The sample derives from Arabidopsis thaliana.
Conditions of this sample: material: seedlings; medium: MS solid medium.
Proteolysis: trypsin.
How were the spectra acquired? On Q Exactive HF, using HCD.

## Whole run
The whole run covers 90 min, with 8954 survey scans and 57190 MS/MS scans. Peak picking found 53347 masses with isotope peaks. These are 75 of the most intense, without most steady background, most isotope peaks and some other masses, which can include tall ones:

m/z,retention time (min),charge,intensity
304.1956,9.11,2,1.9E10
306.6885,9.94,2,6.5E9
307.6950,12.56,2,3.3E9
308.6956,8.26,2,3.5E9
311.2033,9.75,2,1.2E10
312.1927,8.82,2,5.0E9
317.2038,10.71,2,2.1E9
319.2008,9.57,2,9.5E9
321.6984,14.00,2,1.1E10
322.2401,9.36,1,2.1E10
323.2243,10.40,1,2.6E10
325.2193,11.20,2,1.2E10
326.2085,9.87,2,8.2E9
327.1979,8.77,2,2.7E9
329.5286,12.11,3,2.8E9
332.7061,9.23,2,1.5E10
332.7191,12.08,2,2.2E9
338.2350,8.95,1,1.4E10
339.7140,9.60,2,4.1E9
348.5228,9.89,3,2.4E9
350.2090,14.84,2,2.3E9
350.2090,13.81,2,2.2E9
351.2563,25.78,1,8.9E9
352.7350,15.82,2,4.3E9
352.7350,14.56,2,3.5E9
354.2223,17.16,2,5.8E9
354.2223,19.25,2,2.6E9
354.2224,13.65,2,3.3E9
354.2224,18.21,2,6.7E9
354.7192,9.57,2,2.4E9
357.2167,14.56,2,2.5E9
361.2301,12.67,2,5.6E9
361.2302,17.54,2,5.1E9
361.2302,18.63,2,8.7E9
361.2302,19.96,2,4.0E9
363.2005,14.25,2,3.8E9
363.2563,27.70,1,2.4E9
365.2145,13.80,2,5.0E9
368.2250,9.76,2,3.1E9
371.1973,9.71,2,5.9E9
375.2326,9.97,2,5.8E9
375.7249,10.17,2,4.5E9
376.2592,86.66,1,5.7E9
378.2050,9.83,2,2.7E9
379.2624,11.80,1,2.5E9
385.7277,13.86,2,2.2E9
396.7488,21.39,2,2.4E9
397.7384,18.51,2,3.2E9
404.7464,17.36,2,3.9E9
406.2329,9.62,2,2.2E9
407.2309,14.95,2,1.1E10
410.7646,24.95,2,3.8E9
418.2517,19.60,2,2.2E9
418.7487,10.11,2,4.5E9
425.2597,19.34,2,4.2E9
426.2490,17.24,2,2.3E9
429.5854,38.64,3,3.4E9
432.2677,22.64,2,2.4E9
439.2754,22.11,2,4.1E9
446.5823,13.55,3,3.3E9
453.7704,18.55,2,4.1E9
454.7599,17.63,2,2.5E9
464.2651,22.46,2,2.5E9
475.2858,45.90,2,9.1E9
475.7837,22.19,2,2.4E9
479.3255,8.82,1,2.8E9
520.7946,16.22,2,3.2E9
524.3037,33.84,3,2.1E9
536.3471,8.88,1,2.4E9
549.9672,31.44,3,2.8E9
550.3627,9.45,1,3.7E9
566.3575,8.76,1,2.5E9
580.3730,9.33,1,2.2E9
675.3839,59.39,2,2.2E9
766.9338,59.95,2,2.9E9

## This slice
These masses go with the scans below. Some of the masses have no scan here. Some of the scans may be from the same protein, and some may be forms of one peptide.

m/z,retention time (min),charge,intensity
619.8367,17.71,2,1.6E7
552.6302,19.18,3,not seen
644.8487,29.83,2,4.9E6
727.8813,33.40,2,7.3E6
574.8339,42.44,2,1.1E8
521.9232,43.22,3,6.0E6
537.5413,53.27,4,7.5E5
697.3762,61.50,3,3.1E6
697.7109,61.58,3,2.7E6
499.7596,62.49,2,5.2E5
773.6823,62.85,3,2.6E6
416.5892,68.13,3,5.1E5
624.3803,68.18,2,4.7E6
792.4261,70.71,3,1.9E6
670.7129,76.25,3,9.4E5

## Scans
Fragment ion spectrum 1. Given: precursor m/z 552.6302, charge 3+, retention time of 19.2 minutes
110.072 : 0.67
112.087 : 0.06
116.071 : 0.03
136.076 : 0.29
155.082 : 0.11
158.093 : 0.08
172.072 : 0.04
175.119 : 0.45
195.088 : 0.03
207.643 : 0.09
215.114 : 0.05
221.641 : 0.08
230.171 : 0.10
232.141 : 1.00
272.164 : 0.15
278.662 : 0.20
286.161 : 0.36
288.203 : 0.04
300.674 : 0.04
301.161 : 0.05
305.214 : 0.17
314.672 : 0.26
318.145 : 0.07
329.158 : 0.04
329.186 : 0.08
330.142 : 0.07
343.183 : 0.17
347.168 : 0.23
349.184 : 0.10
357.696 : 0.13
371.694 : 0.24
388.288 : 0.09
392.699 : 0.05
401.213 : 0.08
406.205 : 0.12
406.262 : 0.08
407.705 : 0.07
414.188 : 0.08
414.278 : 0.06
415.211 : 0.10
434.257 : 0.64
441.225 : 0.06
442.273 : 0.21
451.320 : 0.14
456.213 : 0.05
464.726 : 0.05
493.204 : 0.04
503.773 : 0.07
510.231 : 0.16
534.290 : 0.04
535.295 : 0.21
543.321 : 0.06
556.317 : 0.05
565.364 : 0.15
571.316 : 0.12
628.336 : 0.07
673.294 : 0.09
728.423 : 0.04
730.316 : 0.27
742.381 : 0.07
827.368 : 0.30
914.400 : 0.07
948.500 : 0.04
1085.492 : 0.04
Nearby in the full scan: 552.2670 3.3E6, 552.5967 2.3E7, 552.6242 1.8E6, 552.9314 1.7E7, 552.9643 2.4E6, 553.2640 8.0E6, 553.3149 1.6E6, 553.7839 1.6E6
Matched peaks: 451.32 -> y1; 565.36 -> y2; 728.42 -> y3; 442.27 -> b1; 221.64 -> b1^2; 556.32 -> b2; 278.66 -> b2^2; 343.18 -> b3^2; 407.71 -> b4^2; 464.73 -> b5^2; 456.21 -> b5-NH3^2; 414.28 -> a1; 110.07 -> imm(H); 136.08 -> imm(Y); 305.21 -> whole tag
First choice: [+304.2071]-HNEENYNK[+304.2071]
Posterior probability: 0.90
Protein: DExH-box ATP-dependent RNA helicase DExH14 (BRR2C, Q9FNQ1)
Likely interfering peptide: [+304.2071]-EHGNSPGYYDGR, charge 3, m/z 552.60; its peaks: 175.12 -> y1; 232.14 -> y2; 347.17 -> y3; 510.23 -> y4; 571.32 -> b2; 628.34 -> b3; 673.29 -> y5; 730.32 -> y6; 742.38 -> b4; 827.37 -> y7; 914.40 -> y8

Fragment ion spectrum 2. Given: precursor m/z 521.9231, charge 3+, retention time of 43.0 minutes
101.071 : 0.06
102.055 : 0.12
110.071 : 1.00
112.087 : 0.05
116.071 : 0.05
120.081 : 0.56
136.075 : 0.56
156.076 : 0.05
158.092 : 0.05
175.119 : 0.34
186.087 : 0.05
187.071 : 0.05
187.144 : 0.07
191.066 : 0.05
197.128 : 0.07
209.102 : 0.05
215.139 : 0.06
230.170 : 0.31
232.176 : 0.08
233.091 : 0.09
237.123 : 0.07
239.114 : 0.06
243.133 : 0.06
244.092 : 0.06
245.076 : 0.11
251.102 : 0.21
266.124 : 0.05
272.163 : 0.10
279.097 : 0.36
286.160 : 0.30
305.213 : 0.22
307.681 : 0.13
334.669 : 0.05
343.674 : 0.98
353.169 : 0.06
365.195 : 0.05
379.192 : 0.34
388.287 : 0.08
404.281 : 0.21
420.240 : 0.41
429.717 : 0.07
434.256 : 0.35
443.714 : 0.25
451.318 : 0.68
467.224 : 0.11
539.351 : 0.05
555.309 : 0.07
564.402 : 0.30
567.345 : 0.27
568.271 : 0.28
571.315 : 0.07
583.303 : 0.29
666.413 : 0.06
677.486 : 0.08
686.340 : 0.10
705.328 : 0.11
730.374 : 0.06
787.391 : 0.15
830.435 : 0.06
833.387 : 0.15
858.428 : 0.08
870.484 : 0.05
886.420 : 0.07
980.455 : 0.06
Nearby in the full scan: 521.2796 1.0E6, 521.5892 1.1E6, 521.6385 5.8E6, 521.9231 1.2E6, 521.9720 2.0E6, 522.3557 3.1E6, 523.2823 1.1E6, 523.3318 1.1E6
Matched peaks: 175.12 -> y1; 467.22 -> y3; 568.27 -> y4; 705.33 -> y5; 353.17 -> y5^2; 833.39 -> y7; 980.46 -> y8; 420.24 -> b1; 583.30 -> b2; 730.37 -> b3; 787.39 -> b4; 858.43 -> b5; 158.09 -> y1-NH3; 555.31 -> a2; 830.44 -> a5; 266.12 -> GAH internal; 102.06 -> imm(E); 110.07 -> imm(H); 112.09 -> imm(R-NH3); 120.08 -> imm(F); 136.08 -> imm(Y); 305.21 -> whole tag
First choice: [+304.2071]-DYFGAHTYER via the M+1 peak
Posterior probability: 0.99
Protein: 6-phosphogluconate dehydrogenase, decarboxylating 2 (PGD2, Q9FWA3)

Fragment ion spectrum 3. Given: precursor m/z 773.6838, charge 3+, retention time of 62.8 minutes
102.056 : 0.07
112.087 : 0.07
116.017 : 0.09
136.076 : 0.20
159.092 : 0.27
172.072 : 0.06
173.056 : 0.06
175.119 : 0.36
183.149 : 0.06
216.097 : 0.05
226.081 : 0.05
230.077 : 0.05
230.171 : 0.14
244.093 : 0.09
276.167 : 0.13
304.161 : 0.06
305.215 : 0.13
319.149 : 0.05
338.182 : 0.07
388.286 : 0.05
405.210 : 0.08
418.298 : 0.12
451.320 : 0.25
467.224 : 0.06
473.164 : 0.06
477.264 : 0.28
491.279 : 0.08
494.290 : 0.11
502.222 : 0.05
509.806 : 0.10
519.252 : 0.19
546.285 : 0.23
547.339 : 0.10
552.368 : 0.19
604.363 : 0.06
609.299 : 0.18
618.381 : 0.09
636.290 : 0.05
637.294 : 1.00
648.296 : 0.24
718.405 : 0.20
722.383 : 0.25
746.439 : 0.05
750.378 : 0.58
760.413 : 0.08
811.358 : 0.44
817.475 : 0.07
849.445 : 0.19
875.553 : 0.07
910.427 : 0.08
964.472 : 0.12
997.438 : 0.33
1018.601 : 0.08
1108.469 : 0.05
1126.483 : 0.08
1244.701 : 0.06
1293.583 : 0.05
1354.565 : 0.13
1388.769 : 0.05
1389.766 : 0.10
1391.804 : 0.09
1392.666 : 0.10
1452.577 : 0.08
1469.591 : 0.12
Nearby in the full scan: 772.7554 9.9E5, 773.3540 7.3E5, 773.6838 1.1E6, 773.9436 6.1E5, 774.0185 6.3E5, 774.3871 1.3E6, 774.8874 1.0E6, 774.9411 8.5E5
Matched peaks: 175.12 -> y1; 304.16 -> y2; 405.21 -> y3; 519.25 -> y4; 648.30 -> y5; 811.36 -> y6; 997.44 -> y7; 1126.48 -> y8; 1354.57 -> y11; 1469.59 -> y12; 477.26 -> b2; 637.29 -> b3; 750.38 -> b4; 849.45 -> b5; 964.47 -> b6; 502.22 -> y4-NH3; 1108.47 -> y8-H2O; 1452.58 -> y12-NH3; 609.30 -> a3; 722.38 -> a4; 172.07 -> GN internal; 173.06 -> DG internal; 216.10 -> NT internal; 226.08 -> NE-H2O internal; 230.08 -> DGG internal; 244.09 -> NE internal; 102.06 -> imm(E); 112.09 -> imm(R-NH3); 136.08 -> imm(Y); 159.09 -> imm(W); 305.22 -> whole tag
First choice: [+304.2071]-GDC[+57.0215]IVDGGNEWYENTER via the M+1 peak
Posterior probability: 0.99
Protein: 6-phosphogluconate dehydrogenase, decarboxylating 2 (PGD2, Q9FWA3)

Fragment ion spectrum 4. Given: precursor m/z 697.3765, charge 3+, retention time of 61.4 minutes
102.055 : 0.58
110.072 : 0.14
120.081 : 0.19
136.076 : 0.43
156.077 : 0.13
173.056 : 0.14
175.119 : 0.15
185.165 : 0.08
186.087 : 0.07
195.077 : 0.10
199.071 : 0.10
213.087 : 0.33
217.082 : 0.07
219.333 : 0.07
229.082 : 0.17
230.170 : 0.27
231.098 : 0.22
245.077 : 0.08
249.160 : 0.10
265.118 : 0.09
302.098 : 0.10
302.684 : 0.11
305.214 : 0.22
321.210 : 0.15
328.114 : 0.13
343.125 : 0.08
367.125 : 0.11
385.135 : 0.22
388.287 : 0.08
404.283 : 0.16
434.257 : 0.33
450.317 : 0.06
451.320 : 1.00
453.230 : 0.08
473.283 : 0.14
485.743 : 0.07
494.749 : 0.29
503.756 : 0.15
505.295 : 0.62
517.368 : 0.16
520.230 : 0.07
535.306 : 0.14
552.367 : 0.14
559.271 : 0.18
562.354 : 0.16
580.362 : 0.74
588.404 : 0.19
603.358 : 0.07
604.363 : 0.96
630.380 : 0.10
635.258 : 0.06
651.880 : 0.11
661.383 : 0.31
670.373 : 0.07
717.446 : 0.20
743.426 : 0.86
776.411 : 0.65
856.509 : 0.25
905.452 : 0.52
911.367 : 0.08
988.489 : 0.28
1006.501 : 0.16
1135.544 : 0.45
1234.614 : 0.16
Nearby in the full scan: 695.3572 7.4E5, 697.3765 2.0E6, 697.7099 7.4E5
Matched peaks: 451.32 -> y1; 580.36 -> y2; 743.43 -> y3; 856.51 -> y4; 434.26 -> b1; 505.30 -> b2; 604.36 -> b3; 661.38 -> b4; 776.41 -> b5; 905.45 -> b6; 1006.50 -> b7; 1135.54 -> b8; 1234.61 -> b9; 562.35 -> y2-H2O; 988.49 -> b7-H2O; 173.06 -> GD internal; 213.09 -> ET-H2O internal; 217.08 -> DE-CO internal; 231.10 -> ET internal; 245.08 -> DE internal; 302.10 -> GDE internal; 102.06 -> imm(E); 136.08 -> imm(Y); 305.21 -> whole tag
First choice: [+304.2071]-EAVGDETEVIYEK[+304.2071]
Posterior probability: 0.99
Protein: hypothetical protein (AT9943_LOCUS12928, A0A7G2EV96)

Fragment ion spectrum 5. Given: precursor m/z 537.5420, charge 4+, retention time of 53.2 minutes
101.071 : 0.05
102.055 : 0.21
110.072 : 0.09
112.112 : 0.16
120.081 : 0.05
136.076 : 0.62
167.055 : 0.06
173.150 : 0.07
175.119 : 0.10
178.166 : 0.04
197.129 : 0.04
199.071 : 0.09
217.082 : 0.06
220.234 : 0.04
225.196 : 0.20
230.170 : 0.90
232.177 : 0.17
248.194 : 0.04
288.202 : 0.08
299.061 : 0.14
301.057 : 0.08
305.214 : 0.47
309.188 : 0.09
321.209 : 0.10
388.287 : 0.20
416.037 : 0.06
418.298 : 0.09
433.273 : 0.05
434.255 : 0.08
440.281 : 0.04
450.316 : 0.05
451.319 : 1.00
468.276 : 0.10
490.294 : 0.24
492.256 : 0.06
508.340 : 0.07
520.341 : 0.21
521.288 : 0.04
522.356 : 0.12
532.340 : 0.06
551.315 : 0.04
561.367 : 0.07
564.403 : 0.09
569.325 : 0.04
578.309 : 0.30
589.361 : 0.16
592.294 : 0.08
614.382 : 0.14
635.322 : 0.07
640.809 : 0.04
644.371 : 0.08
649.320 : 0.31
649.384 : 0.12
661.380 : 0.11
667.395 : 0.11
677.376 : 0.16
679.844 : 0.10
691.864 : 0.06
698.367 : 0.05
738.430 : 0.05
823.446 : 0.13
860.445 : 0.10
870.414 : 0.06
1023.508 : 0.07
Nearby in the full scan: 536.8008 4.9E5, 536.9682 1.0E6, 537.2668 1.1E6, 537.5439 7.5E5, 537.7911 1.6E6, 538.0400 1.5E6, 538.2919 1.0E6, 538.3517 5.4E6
Matched peaks: 451.32 -> y1; 564.40 -> y2; 468.28 -> y5^2; 418.30 -> b1; 532.34 -> b2; 661.38 -> b3; 101.07 -> imm(Q); 102.06 -> imm(E); 110.07 -> imm(H); 305.21 -> whole tag
First choice: [+304.2071]-LNELGEHDNEQLK[+304.2071]
Posterior probability: 0.90
Protein: GDSL esterase/lipase At1g28660 (At1g28660, Q9FPE4)
Likely interfering peptide: [+304.2071]-QGVYSENLEIR, charge 3, m/z 537.96; its peaks: 175.12 -> y1; 288.20 -> y2; 490.29 -> b2; 589.36 -> b3; 644.37 -> y5; 860.45 -> y7; 1023.51 -> y8

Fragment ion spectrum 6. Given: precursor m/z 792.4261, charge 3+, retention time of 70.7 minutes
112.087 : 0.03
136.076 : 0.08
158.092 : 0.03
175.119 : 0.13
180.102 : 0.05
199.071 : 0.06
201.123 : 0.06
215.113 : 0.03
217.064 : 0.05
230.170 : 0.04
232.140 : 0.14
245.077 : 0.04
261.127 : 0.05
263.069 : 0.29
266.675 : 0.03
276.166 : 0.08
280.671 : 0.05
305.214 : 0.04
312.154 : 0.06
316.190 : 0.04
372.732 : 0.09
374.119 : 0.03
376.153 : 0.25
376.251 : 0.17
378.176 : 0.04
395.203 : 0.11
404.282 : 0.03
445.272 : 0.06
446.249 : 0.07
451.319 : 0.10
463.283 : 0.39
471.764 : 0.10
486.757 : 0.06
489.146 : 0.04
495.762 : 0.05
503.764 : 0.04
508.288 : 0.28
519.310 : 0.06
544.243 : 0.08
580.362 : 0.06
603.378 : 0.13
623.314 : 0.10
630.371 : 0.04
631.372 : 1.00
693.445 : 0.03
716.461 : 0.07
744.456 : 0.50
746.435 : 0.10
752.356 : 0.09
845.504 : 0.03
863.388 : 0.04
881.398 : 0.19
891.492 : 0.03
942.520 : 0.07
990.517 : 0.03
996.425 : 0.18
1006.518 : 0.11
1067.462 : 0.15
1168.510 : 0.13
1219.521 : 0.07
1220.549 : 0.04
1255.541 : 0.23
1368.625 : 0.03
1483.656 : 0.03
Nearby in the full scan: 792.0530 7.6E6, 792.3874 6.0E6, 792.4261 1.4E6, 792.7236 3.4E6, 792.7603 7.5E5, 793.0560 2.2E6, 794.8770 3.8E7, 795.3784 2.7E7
Matched peaks: 451.32 -> y1; 580.36 -> y2; 693.45 -> y3; 990.52 -> b7; 136.08 -> imm(Y); 305.21 -> whole tag
First choice: [+304.2071]-GINEGNTIASYEELEK[+304.2071]
Posterior probability: 0.90
Protein: hypothetical protein (AT9943_LOCUS12928, A0A7G2EV96)
Likely interfering peptide: [+304.2071]-ASPALM[+15.9949]DLSTADEEDLYGR, charge 3, m/z 792.06; its peaks: 175.12 -> y1; 232.14 -> y2; 395.20 -> y3; 463.28 -> b2; 508.29 -> y4; 623.31 -> y5; 631.37 -> b4; 744.46 -> b5; 752.36 -> y6; 881.40 -> y7; 891.49 -> b6; 996.43 -> y8; 1006.52 -> b7; 1067.46 -> y9; 1168.51 -> y10; 1255.54 -> y11; 1368.63 -> y12; 1483.66 -> y13

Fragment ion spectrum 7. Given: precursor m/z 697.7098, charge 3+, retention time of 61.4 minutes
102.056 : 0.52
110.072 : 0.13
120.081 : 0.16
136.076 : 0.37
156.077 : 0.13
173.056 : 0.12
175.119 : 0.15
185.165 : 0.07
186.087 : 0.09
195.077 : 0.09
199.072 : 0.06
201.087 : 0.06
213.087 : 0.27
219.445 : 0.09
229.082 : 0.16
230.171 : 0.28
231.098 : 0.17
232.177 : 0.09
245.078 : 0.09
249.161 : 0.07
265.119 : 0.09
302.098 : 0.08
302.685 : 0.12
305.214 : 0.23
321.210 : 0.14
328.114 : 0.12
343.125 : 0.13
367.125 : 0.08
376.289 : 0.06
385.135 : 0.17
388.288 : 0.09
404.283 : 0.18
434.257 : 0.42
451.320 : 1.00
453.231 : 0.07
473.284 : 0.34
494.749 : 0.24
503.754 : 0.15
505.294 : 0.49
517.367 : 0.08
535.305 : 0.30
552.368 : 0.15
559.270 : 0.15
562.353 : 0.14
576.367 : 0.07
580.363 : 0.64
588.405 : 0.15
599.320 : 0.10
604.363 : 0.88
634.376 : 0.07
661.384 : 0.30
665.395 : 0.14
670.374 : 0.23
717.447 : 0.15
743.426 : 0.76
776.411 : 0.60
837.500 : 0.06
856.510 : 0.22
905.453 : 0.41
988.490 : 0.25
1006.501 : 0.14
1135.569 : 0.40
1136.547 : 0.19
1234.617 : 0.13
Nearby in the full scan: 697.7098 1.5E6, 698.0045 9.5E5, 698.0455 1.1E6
Matched peaks: 451.32 -> y1; 580.36 -> y2; 743.43 -> y3; 856.51 -> y4; 434.26 -> b1; 505.29 -> b2; 604.36 -> b3; 661.38 -> b4; 776.41 -> b5; 905.45 -> b6; 1006.50 -> b7; 1234.62 -> b9; 562.35 -> y2-H2O; 988.49 -> b7-H2O; 576.37 -> a3; 173.06 -> GD internal; 213.09 -> ET-H2O internal; 231.10 -> ET internal; 245.08 -> DE internal; 302.10 -> GDE internal; 102.06 -> imm(E); 136.08 -> imm(Y); 305.21 -> whole tag
First choice: [+304.2071]-EAVGDETEVIYEK[+304.2071] via the M+1 peak
Posterior probability: 0.99
Protein: hypothetical protein (AT9943_LOCUS12928, A0A7G2EV96)

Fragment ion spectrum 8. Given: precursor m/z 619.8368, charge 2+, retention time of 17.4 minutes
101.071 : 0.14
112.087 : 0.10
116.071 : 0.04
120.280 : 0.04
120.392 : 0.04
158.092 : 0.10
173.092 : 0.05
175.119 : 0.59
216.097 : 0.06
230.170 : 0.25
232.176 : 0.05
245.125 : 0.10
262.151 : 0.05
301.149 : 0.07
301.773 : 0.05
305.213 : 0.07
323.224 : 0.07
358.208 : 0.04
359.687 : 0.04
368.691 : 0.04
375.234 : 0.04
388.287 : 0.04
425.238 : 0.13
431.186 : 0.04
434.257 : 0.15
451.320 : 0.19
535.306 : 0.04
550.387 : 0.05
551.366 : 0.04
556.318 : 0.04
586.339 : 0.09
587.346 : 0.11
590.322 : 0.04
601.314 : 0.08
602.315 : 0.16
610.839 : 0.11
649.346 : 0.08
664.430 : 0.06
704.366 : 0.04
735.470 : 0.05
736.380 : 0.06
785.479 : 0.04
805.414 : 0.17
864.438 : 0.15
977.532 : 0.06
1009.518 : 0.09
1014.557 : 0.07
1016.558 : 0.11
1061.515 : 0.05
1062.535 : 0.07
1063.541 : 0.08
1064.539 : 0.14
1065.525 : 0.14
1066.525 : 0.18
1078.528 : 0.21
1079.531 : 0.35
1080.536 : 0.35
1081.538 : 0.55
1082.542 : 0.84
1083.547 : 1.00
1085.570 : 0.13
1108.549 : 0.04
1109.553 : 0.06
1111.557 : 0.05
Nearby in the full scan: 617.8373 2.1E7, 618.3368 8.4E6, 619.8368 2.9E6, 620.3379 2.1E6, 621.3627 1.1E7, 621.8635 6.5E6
Matched peaks: 175.12 -> y1; 262.15 -> y2; 375.23 -> y3; 590.32 -> y5; 704.37 -> y6; 805.41 -> y7; 434.26 -> b1; 535.31 -> b2; 649.35 -> b3; 736.38 -> b4; 864.44 -> b5; 977.53 -> b6; 1064.54 -> b7; 158.09 -> y1-NH3; 245.13 -> y2-NH3; 358.21 -> y3-NH3; 610.84 -> precursor-H2O^2; 431.19 -> TNSQ internal; 101.07 -> imm(Q); 112.09 -> imm(R-NH3); 305.21 -> whole tag
First choice: [+304.2071]-ETNSQLSR
Posterior probability: 0.99
Protein: DExH-box ATP-dependent RNA helicase DExH14 (BRR2C, Q9FNQ1)

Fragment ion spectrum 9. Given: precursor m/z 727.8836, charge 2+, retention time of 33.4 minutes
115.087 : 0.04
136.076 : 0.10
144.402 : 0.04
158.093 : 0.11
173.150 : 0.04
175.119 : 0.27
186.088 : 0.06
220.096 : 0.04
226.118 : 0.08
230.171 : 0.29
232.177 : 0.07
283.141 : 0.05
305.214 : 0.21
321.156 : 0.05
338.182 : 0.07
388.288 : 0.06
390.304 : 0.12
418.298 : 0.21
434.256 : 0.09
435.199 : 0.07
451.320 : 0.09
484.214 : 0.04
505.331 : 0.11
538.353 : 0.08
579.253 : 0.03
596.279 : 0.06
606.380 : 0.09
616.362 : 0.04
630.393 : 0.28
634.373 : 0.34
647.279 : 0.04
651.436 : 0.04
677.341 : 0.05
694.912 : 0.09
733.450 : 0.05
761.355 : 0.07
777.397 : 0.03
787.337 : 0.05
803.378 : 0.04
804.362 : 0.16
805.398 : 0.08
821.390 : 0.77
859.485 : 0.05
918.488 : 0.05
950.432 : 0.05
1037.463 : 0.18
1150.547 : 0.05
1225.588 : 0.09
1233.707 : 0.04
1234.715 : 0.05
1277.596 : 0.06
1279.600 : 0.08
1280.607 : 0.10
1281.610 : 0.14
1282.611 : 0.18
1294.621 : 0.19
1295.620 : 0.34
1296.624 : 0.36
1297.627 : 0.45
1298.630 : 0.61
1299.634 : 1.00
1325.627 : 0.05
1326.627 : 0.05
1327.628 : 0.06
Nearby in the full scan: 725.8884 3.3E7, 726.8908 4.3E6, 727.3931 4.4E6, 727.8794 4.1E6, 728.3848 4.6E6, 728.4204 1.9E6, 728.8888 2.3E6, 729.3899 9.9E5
Matched peaks: 175.12 -> y1; 338.18 -> y2; 596.28 -> y5; 821.39 -> y7; 950.43 -> y8; 1037.46 -> y9; 418.30 -> b1; 505.33 -> b2; 634.37 -> b3; 859.49 -> b5; 158.09 -> y1-NH3; 321.16 -> y2-NH3; 435.20 -> y3-NH3; 579.25 -> y5-NH3; 803.38 -> y7-H2O; 804.36 -> y7-NH3; 616.36 -> b3-H2O; 390.30 -> a1; 606.38 -> a3; 283.14 -> PQG internal; 484.21 -> PQGSN internal; 647.28 -> PQGSNY internal; 136.08 -> imm(Y); 305.21 -> whole tag
First choice: [+304.2071]-LSEPQGSNYR
Posterior probability: 0.99
Protein: hypothetical protein (AT9943_LOCUS12928, A0A7G2EV96)
Likely interfering peptide: [+304.2071]-ENEQLSK[+304.2071], charge 2, m/z 728.42; its peaks: 451.32 -> y1; 538.35 -> y2; 651.44 -> y3; 677.34 -> b3; 805.40 -> b4; 918.49 -> b5

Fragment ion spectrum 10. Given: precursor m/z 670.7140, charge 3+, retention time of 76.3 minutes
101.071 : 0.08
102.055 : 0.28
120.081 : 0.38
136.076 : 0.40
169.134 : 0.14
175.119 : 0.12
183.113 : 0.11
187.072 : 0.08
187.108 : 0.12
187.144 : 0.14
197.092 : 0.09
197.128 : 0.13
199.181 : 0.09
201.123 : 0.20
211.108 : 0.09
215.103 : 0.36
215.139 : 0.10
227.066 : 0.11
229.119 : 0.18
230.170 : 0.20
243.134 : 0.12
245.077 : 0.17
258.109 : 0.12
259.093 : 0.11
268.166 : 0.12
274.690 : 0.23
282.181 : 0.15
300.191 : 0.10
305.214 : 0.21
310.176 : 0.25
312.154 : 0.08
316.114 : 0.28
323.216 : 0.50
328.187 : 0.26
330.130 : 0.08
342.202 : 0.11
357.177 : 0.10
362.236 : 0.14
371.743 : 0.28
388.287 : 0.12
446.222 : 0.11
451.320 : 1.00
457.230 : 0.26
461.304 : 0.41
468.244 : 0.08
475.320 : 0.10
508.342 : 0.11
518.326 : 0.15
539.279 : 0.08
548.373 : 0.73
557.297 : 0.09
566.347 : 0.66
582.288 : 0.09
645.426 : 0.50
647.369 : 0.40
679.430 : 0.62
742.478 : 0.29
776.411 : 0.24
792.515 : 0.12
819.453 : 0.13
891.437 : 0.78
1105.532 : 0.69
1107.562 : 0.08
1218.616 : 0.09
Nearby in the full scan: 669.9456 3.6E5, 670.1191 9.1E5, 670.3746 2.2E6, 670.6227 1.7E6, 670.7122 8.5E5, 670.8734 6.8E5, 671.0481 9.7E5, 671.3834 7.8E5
Matched peaks: 451.32 -> y1; 566.35 -> y2; 679.43 -> y3; 792.52 -> y4; 362.24 -> b1; 461.30 -> b2; 518.33 -> b3; 647.37 -> b4; 776.41 -> b5; 891.44 -> b6; 1105.53 -> b8; 1218.62 -> b9; 316.11 -> GEE internal; 328.19 -> VDL internal; 330.13 -> DVD internal; 342.20 -> DLI internal; 102.06 -> imm(E); 305.21 -> whole tag
First choice: [+304.2071]-GVGEEDVDLILDK[+304.2071]
Posterior probability: 0.99
Protein: Cullin-3B (CUL3B, Q9C9L0)

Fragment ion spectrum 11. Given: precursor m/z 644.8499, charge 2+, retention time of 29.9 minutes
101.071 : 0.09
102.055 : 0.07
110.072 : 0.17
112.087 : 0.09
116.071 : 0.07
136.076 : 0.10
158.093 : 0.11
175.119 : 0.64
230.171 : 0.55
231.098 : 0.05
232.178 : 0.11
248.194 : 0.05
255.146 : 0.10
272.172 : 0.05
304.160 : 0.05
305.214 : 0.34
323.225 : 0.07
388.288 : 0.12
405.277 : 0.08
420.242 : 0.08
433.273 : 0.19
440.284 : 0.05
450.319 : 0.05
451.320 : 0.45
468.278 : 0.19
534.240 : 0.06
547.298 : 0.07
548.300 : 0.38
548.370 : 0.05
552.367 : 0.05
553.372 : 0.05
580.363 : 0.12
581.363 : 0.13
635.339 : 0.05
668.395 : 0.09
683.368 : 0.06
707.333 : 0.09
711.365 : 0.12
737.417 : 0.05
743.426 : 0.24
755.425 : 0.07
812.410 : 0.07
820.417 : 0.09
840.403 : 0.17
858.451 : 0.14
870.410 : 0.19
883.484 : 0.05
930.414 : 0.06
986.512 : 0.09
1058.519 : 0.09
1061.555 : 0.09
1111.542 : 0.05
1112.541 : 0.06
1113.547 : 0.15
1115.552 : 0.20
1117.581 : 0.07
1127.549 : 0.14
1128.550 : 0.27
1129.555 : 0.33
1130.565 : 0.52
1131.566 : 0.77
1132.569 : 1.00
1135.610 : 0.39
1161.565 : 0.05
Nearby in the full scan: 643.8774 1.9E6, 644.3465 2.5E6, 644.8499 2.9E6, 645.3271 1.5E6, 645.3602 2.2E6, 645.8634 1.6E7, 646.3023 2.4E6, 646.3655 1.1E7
Matched peaks: 175.12 -> y1; 304.16 -> y2; 707.33 -> y6; 820.42 -> y7; 468.28 -> b1; 581.36 -> b2; 668.40 -> b3; 755.43 -> b4; 883.48 -> b5; 158.09 -> y1-NH3; 737.42 -> b4-H2O; 440.28 -> a1; 553.37 -> a2; 635.34 -> precursor-H2O^2; 101.07 -> imm(Q); 102.06 -> imm(E); 112.09 -> imm(R-NH3); 136.08 -> imm(Y); 305.21 -> whole tag
First choice: [+304.2071]-YISSQTER via the M+1 peak
Posterior probability: 0.99
Protein: DExH-box ATP-dependent RNA helicase DExH14 (BRR2C, Q9FNQ1)

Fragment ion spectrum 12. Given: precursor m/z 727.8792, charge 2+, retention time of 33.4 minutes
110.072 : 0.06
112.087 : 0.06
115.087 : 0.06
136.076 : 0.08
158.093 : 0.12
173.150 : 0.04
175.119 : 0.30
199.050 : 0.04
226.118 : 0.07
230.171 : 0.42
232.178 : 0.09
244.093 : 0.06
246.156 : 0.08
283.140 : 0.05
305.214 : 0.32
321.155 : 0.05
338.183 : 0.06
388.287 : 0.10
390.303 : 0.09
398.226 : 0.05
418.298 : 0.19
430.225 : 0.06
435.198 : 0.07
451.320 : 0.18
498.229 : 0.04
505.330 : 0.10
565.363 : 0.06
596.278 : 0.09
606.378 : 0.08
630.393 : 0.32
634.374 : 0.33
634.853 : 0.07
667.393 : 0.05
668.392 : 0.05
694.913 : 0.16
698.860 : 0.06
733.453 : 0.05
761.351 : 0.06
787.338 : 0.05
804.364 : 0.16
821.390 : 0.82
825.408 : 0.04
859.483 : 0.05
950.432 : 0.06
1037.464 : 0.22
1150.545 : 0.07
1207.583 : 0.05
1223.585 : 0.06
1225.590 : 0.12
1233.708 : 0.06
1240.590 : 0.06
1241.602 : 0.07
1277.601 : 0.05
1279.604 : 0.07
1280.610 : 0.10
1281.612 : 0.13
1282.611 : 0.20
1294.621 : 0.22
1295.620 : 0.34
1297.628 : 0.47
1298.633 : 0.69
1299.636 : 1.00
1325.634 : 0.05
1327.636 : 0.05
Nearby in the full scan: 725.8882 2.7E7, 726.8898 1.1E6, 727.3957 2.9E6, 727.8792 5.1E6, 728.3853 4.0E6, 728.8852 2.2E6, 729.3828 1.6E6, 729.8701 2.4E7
Same precursor as scan 9 and at about the same time. Recurring here: scan 9's b3, b5, y1, y2, y5, y7, y8 and y9.
Matched peaks: 175.12 -> y1; 338.18 -> y2; 596.28 -> y5; 821.39 -> y7; 950.43 -> y8; 1037.46 -> y9; 418.30 -> b1; 505.33 -> b2; 634.37 -> b3; 859.48 -> b5; 158.09 -> y1-NH3; 321.16 -> y2-NH3; 435.20 -> y3-NH3; 804.36 -> y7-NH3; 390.30 -> a1; 606.38 -> a3; 283.14 -> PQG internal; 112.09 -> imm(R-NH3); 136.08 -> imm(Y); 305.21 -> whole tag
First choice: [+304.2071]-LSEPQGSNYR
Posterior probability: 0.99
Protein: hypothetical protein (AT9943_LOCUS12928, A0A7G2EV96)

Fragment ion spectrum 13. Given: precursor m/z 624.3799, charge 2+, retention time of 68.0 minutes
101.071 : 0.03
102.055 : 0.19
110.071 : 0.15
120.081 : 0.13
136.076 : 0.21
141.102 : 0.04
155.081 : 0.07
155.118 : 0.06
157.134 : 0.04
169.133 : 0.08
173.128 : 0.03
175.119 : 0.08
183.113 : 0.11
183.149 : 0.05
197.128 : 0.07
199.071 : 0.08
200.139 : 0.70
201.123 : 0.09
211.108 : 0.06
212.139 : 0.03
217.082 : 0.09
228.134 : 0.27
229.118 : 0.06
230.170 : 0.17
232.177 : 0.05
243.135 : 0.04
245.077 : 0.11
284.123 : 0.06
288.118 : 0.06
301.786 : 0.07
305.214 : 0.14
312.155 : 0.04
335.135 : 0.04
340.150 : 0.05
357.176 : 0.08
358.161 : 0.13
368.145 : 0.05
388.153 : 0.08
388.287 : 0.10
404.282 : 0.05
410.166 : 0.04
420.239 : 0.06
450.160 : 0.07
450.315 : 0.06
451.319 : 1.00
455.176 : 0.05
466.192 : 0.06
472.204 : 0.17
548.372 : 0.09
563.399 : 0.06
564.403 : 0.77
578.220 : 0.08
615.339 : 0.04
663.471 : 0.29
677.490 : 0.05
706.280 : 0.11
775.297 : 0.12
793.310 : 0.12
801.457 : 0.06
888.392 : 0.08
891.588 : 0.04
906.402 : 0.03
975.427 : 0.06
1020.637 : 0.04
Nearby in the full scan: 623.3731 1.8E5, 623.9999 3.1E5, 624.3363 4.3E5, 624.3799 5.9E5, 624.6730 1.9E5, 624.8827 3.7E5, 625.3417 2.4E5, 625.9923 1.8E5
Matched peaks: 451.32 -> y1; 564.40 -> y2; 663.47 -> y3; 891.59 -> y5; 228.13 -> b2; 357.18 -> b3; 472.20 -> b4; 211.11 -> b2-NH3; 340.15 -> b3-NH3; 455.18 -> b4-NH3; 200.14 -> a2; 201.12 -> DI-CO internal; 217.08 -> ED-CO internal; 229.12 -> DI internal; 243.14 -> IE internal; 245.08 -> ED internal; 358.16 -> IED internal; 102.06 -> imm(E); 305.21 -> whole tag
First choice: NIEDIVLK[+304.2071]
Posterior probability: 0.99
Protein: 6-phosphogluconate dehydrogenase, decarboxylating 2 (PGD2, Q9FWA3)

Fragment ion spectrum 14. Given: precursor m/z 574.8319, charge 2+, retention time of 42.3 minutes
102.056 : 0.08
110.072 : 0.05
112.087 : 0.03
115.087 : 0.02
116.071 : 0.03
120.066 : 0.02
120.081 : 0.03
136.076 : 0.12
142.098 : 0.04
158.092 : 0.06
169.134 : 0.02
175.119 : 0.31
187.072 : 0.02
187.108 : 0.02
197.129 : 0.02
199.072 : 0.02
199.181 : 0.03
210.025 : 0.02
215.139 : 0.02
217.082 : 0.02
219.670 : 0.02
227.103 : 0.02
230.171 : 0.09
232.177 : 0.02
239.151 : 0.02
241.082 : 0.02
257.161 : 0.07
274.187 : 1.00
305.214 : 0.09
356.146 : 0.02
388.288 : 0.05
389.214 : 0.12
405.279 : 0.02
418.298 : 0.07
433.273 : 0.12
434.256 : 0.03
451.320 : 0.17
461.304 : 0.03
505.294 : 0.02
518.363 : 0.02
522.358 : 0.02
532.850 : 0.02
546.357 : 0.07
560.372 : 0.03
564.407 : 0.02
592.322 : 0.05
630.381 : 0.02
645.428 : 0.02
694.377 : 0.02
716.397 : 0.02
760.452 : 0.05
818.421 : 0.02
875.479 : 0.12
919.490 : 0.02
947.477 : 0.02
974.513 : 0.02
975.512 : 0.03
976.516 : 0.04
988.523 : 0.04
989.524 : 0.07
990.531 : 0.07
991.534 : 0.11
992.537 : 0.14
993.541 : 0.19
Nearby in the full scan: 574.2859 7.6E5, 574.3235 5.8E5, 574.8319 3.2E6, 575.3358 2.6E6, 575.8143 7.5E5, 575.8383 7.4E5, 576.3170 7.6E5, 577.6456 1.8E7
Matched peaks: 175.12 -> y1; 274.19 -> y2; 389.21 -> y3; 716.40 -> y6; 433.27 -> b1; 546.36 -> b2; 645.43 -> b3; 760.45 -> b4; 875.48 -> b5; 158.09 -> y1-NH3; 257.16 -> y2-NH3; 405.28 -> a1; 518.36 -> a2; 112.09 -> imm(R-NH3); 305.21 -> whole tag
First choice: [+304.2071]-QLVDDVR
Posterior probability: 0.99
Protein: 6-phosphogluconate dehydrogenase, decarboxylating 2 (PGD2, Q9FWA3)

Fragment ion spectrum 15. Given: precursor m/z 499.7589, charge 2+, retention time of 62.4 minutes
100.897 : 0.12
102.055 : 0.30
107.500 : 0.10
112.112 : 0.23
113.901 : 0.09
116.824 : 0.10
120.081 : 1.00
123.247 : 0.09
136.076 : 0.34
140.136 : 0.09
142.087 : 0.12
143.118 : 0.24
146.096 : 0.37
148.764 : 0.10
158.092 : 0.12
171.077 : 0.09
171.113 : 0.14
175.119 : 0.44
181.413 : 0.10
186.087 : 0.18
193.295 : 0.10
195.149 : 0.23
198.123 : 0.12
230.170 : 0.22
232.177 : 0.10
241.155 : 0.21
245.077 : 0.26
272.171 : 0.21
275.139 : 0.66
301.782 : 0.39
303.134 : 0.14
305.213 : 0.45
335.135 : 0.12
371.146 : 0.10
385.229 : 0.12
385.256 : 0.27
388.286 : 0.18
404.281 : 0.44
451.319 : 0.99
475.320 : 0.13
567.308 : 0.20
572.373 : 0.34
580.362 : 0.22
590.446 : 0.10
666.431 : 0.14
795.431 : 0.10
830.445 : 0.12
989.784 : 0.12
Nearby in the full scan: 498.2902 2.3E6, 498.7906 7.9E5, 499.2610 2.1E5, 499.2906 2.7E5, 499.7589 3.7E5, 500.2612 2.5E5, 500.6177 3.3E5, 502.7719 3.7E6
Matched peaks: -
First choice: no reliable match

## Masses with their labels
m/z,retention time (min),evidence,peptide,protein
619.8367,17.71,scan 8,[+304.2071]-ETNSQLSR,BRR2C
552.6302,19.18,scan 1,[+304.2071]-HNEENYNK[+304.2071],BRR2C
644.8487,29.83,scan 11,[+304.2071]-YISSQTER via the M+1 peak,BRR2C
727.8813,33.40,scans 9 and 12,[+304.2071]-LSEPQGSNYR,hypothetical protein (A0A7G2EV96)
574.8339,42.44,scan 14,[+304.2071]-QLVDDVR,PGD2
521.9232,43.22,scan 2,[+304.2071]-DYFGAHTYER via the M+1 peak,PGD2
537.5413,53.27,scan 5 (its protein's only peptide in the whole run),[+304.2071]-LNELGEHDNEQLK[+304.2071],At1g28660 (rests on one peptide)
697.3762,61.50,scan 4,[+304.2071]-EAVGDETEVIYEK[+304.2071],hypothetical protein (A0A7G2EV96)
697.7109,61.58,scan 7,[+304.2071]-EAVGDETEVIYEK[+304.2071] via the M+1 peak,hypothetical protein (A0A7G2EV96)
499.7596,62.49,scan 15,unlabelled,-
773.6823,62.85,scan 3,[+304.2071]-GDC[+57.0215]IVDGGNEWYENTER via the M+1 peak,PGD2
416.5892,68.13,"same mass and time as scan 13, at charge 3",NIEDIVLK[+304.2071],PGD2
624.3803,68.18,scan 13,NIEDIVLK[+304.2071],PGD2
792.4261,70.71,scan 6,[+304.2071]-GINEGNTIASYEELEK[+304.2071],hypothetical protein (A0A7G2EV96)
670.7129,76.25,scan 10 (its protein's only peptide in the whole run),[+304.2071]-GVGEEDVDLILDK[+304.2071],CUL3B (rests on one peptide)

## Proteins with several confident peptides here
- Scans 1, 8 and 11: 3 peptides of DExH-box ATP-dependent RNA helicase DExH14 (BRR2C, Q9FNQ1). These scans cover residues 306-313, 1504-1511 and 1889-1896 of its 2157 residues.
- Scans 2, 3, 13 and 14: 4 peptides of 6-phosphogluconate dehydrogenase, decarboxylating 2 (PGD2, Q9FWA3). These scans cover residues 99-115, 156-163, 327-333 and 457-466 of its 486 residues.
- Scans 4, 6, 7, 9 and 12: 3 peptides of hypothetical protein (AT9943_LOCUS12928, A0A7G2EV96). These scans cover residues 808-823, 883-892 and 1043-1055 of its 1194 residues.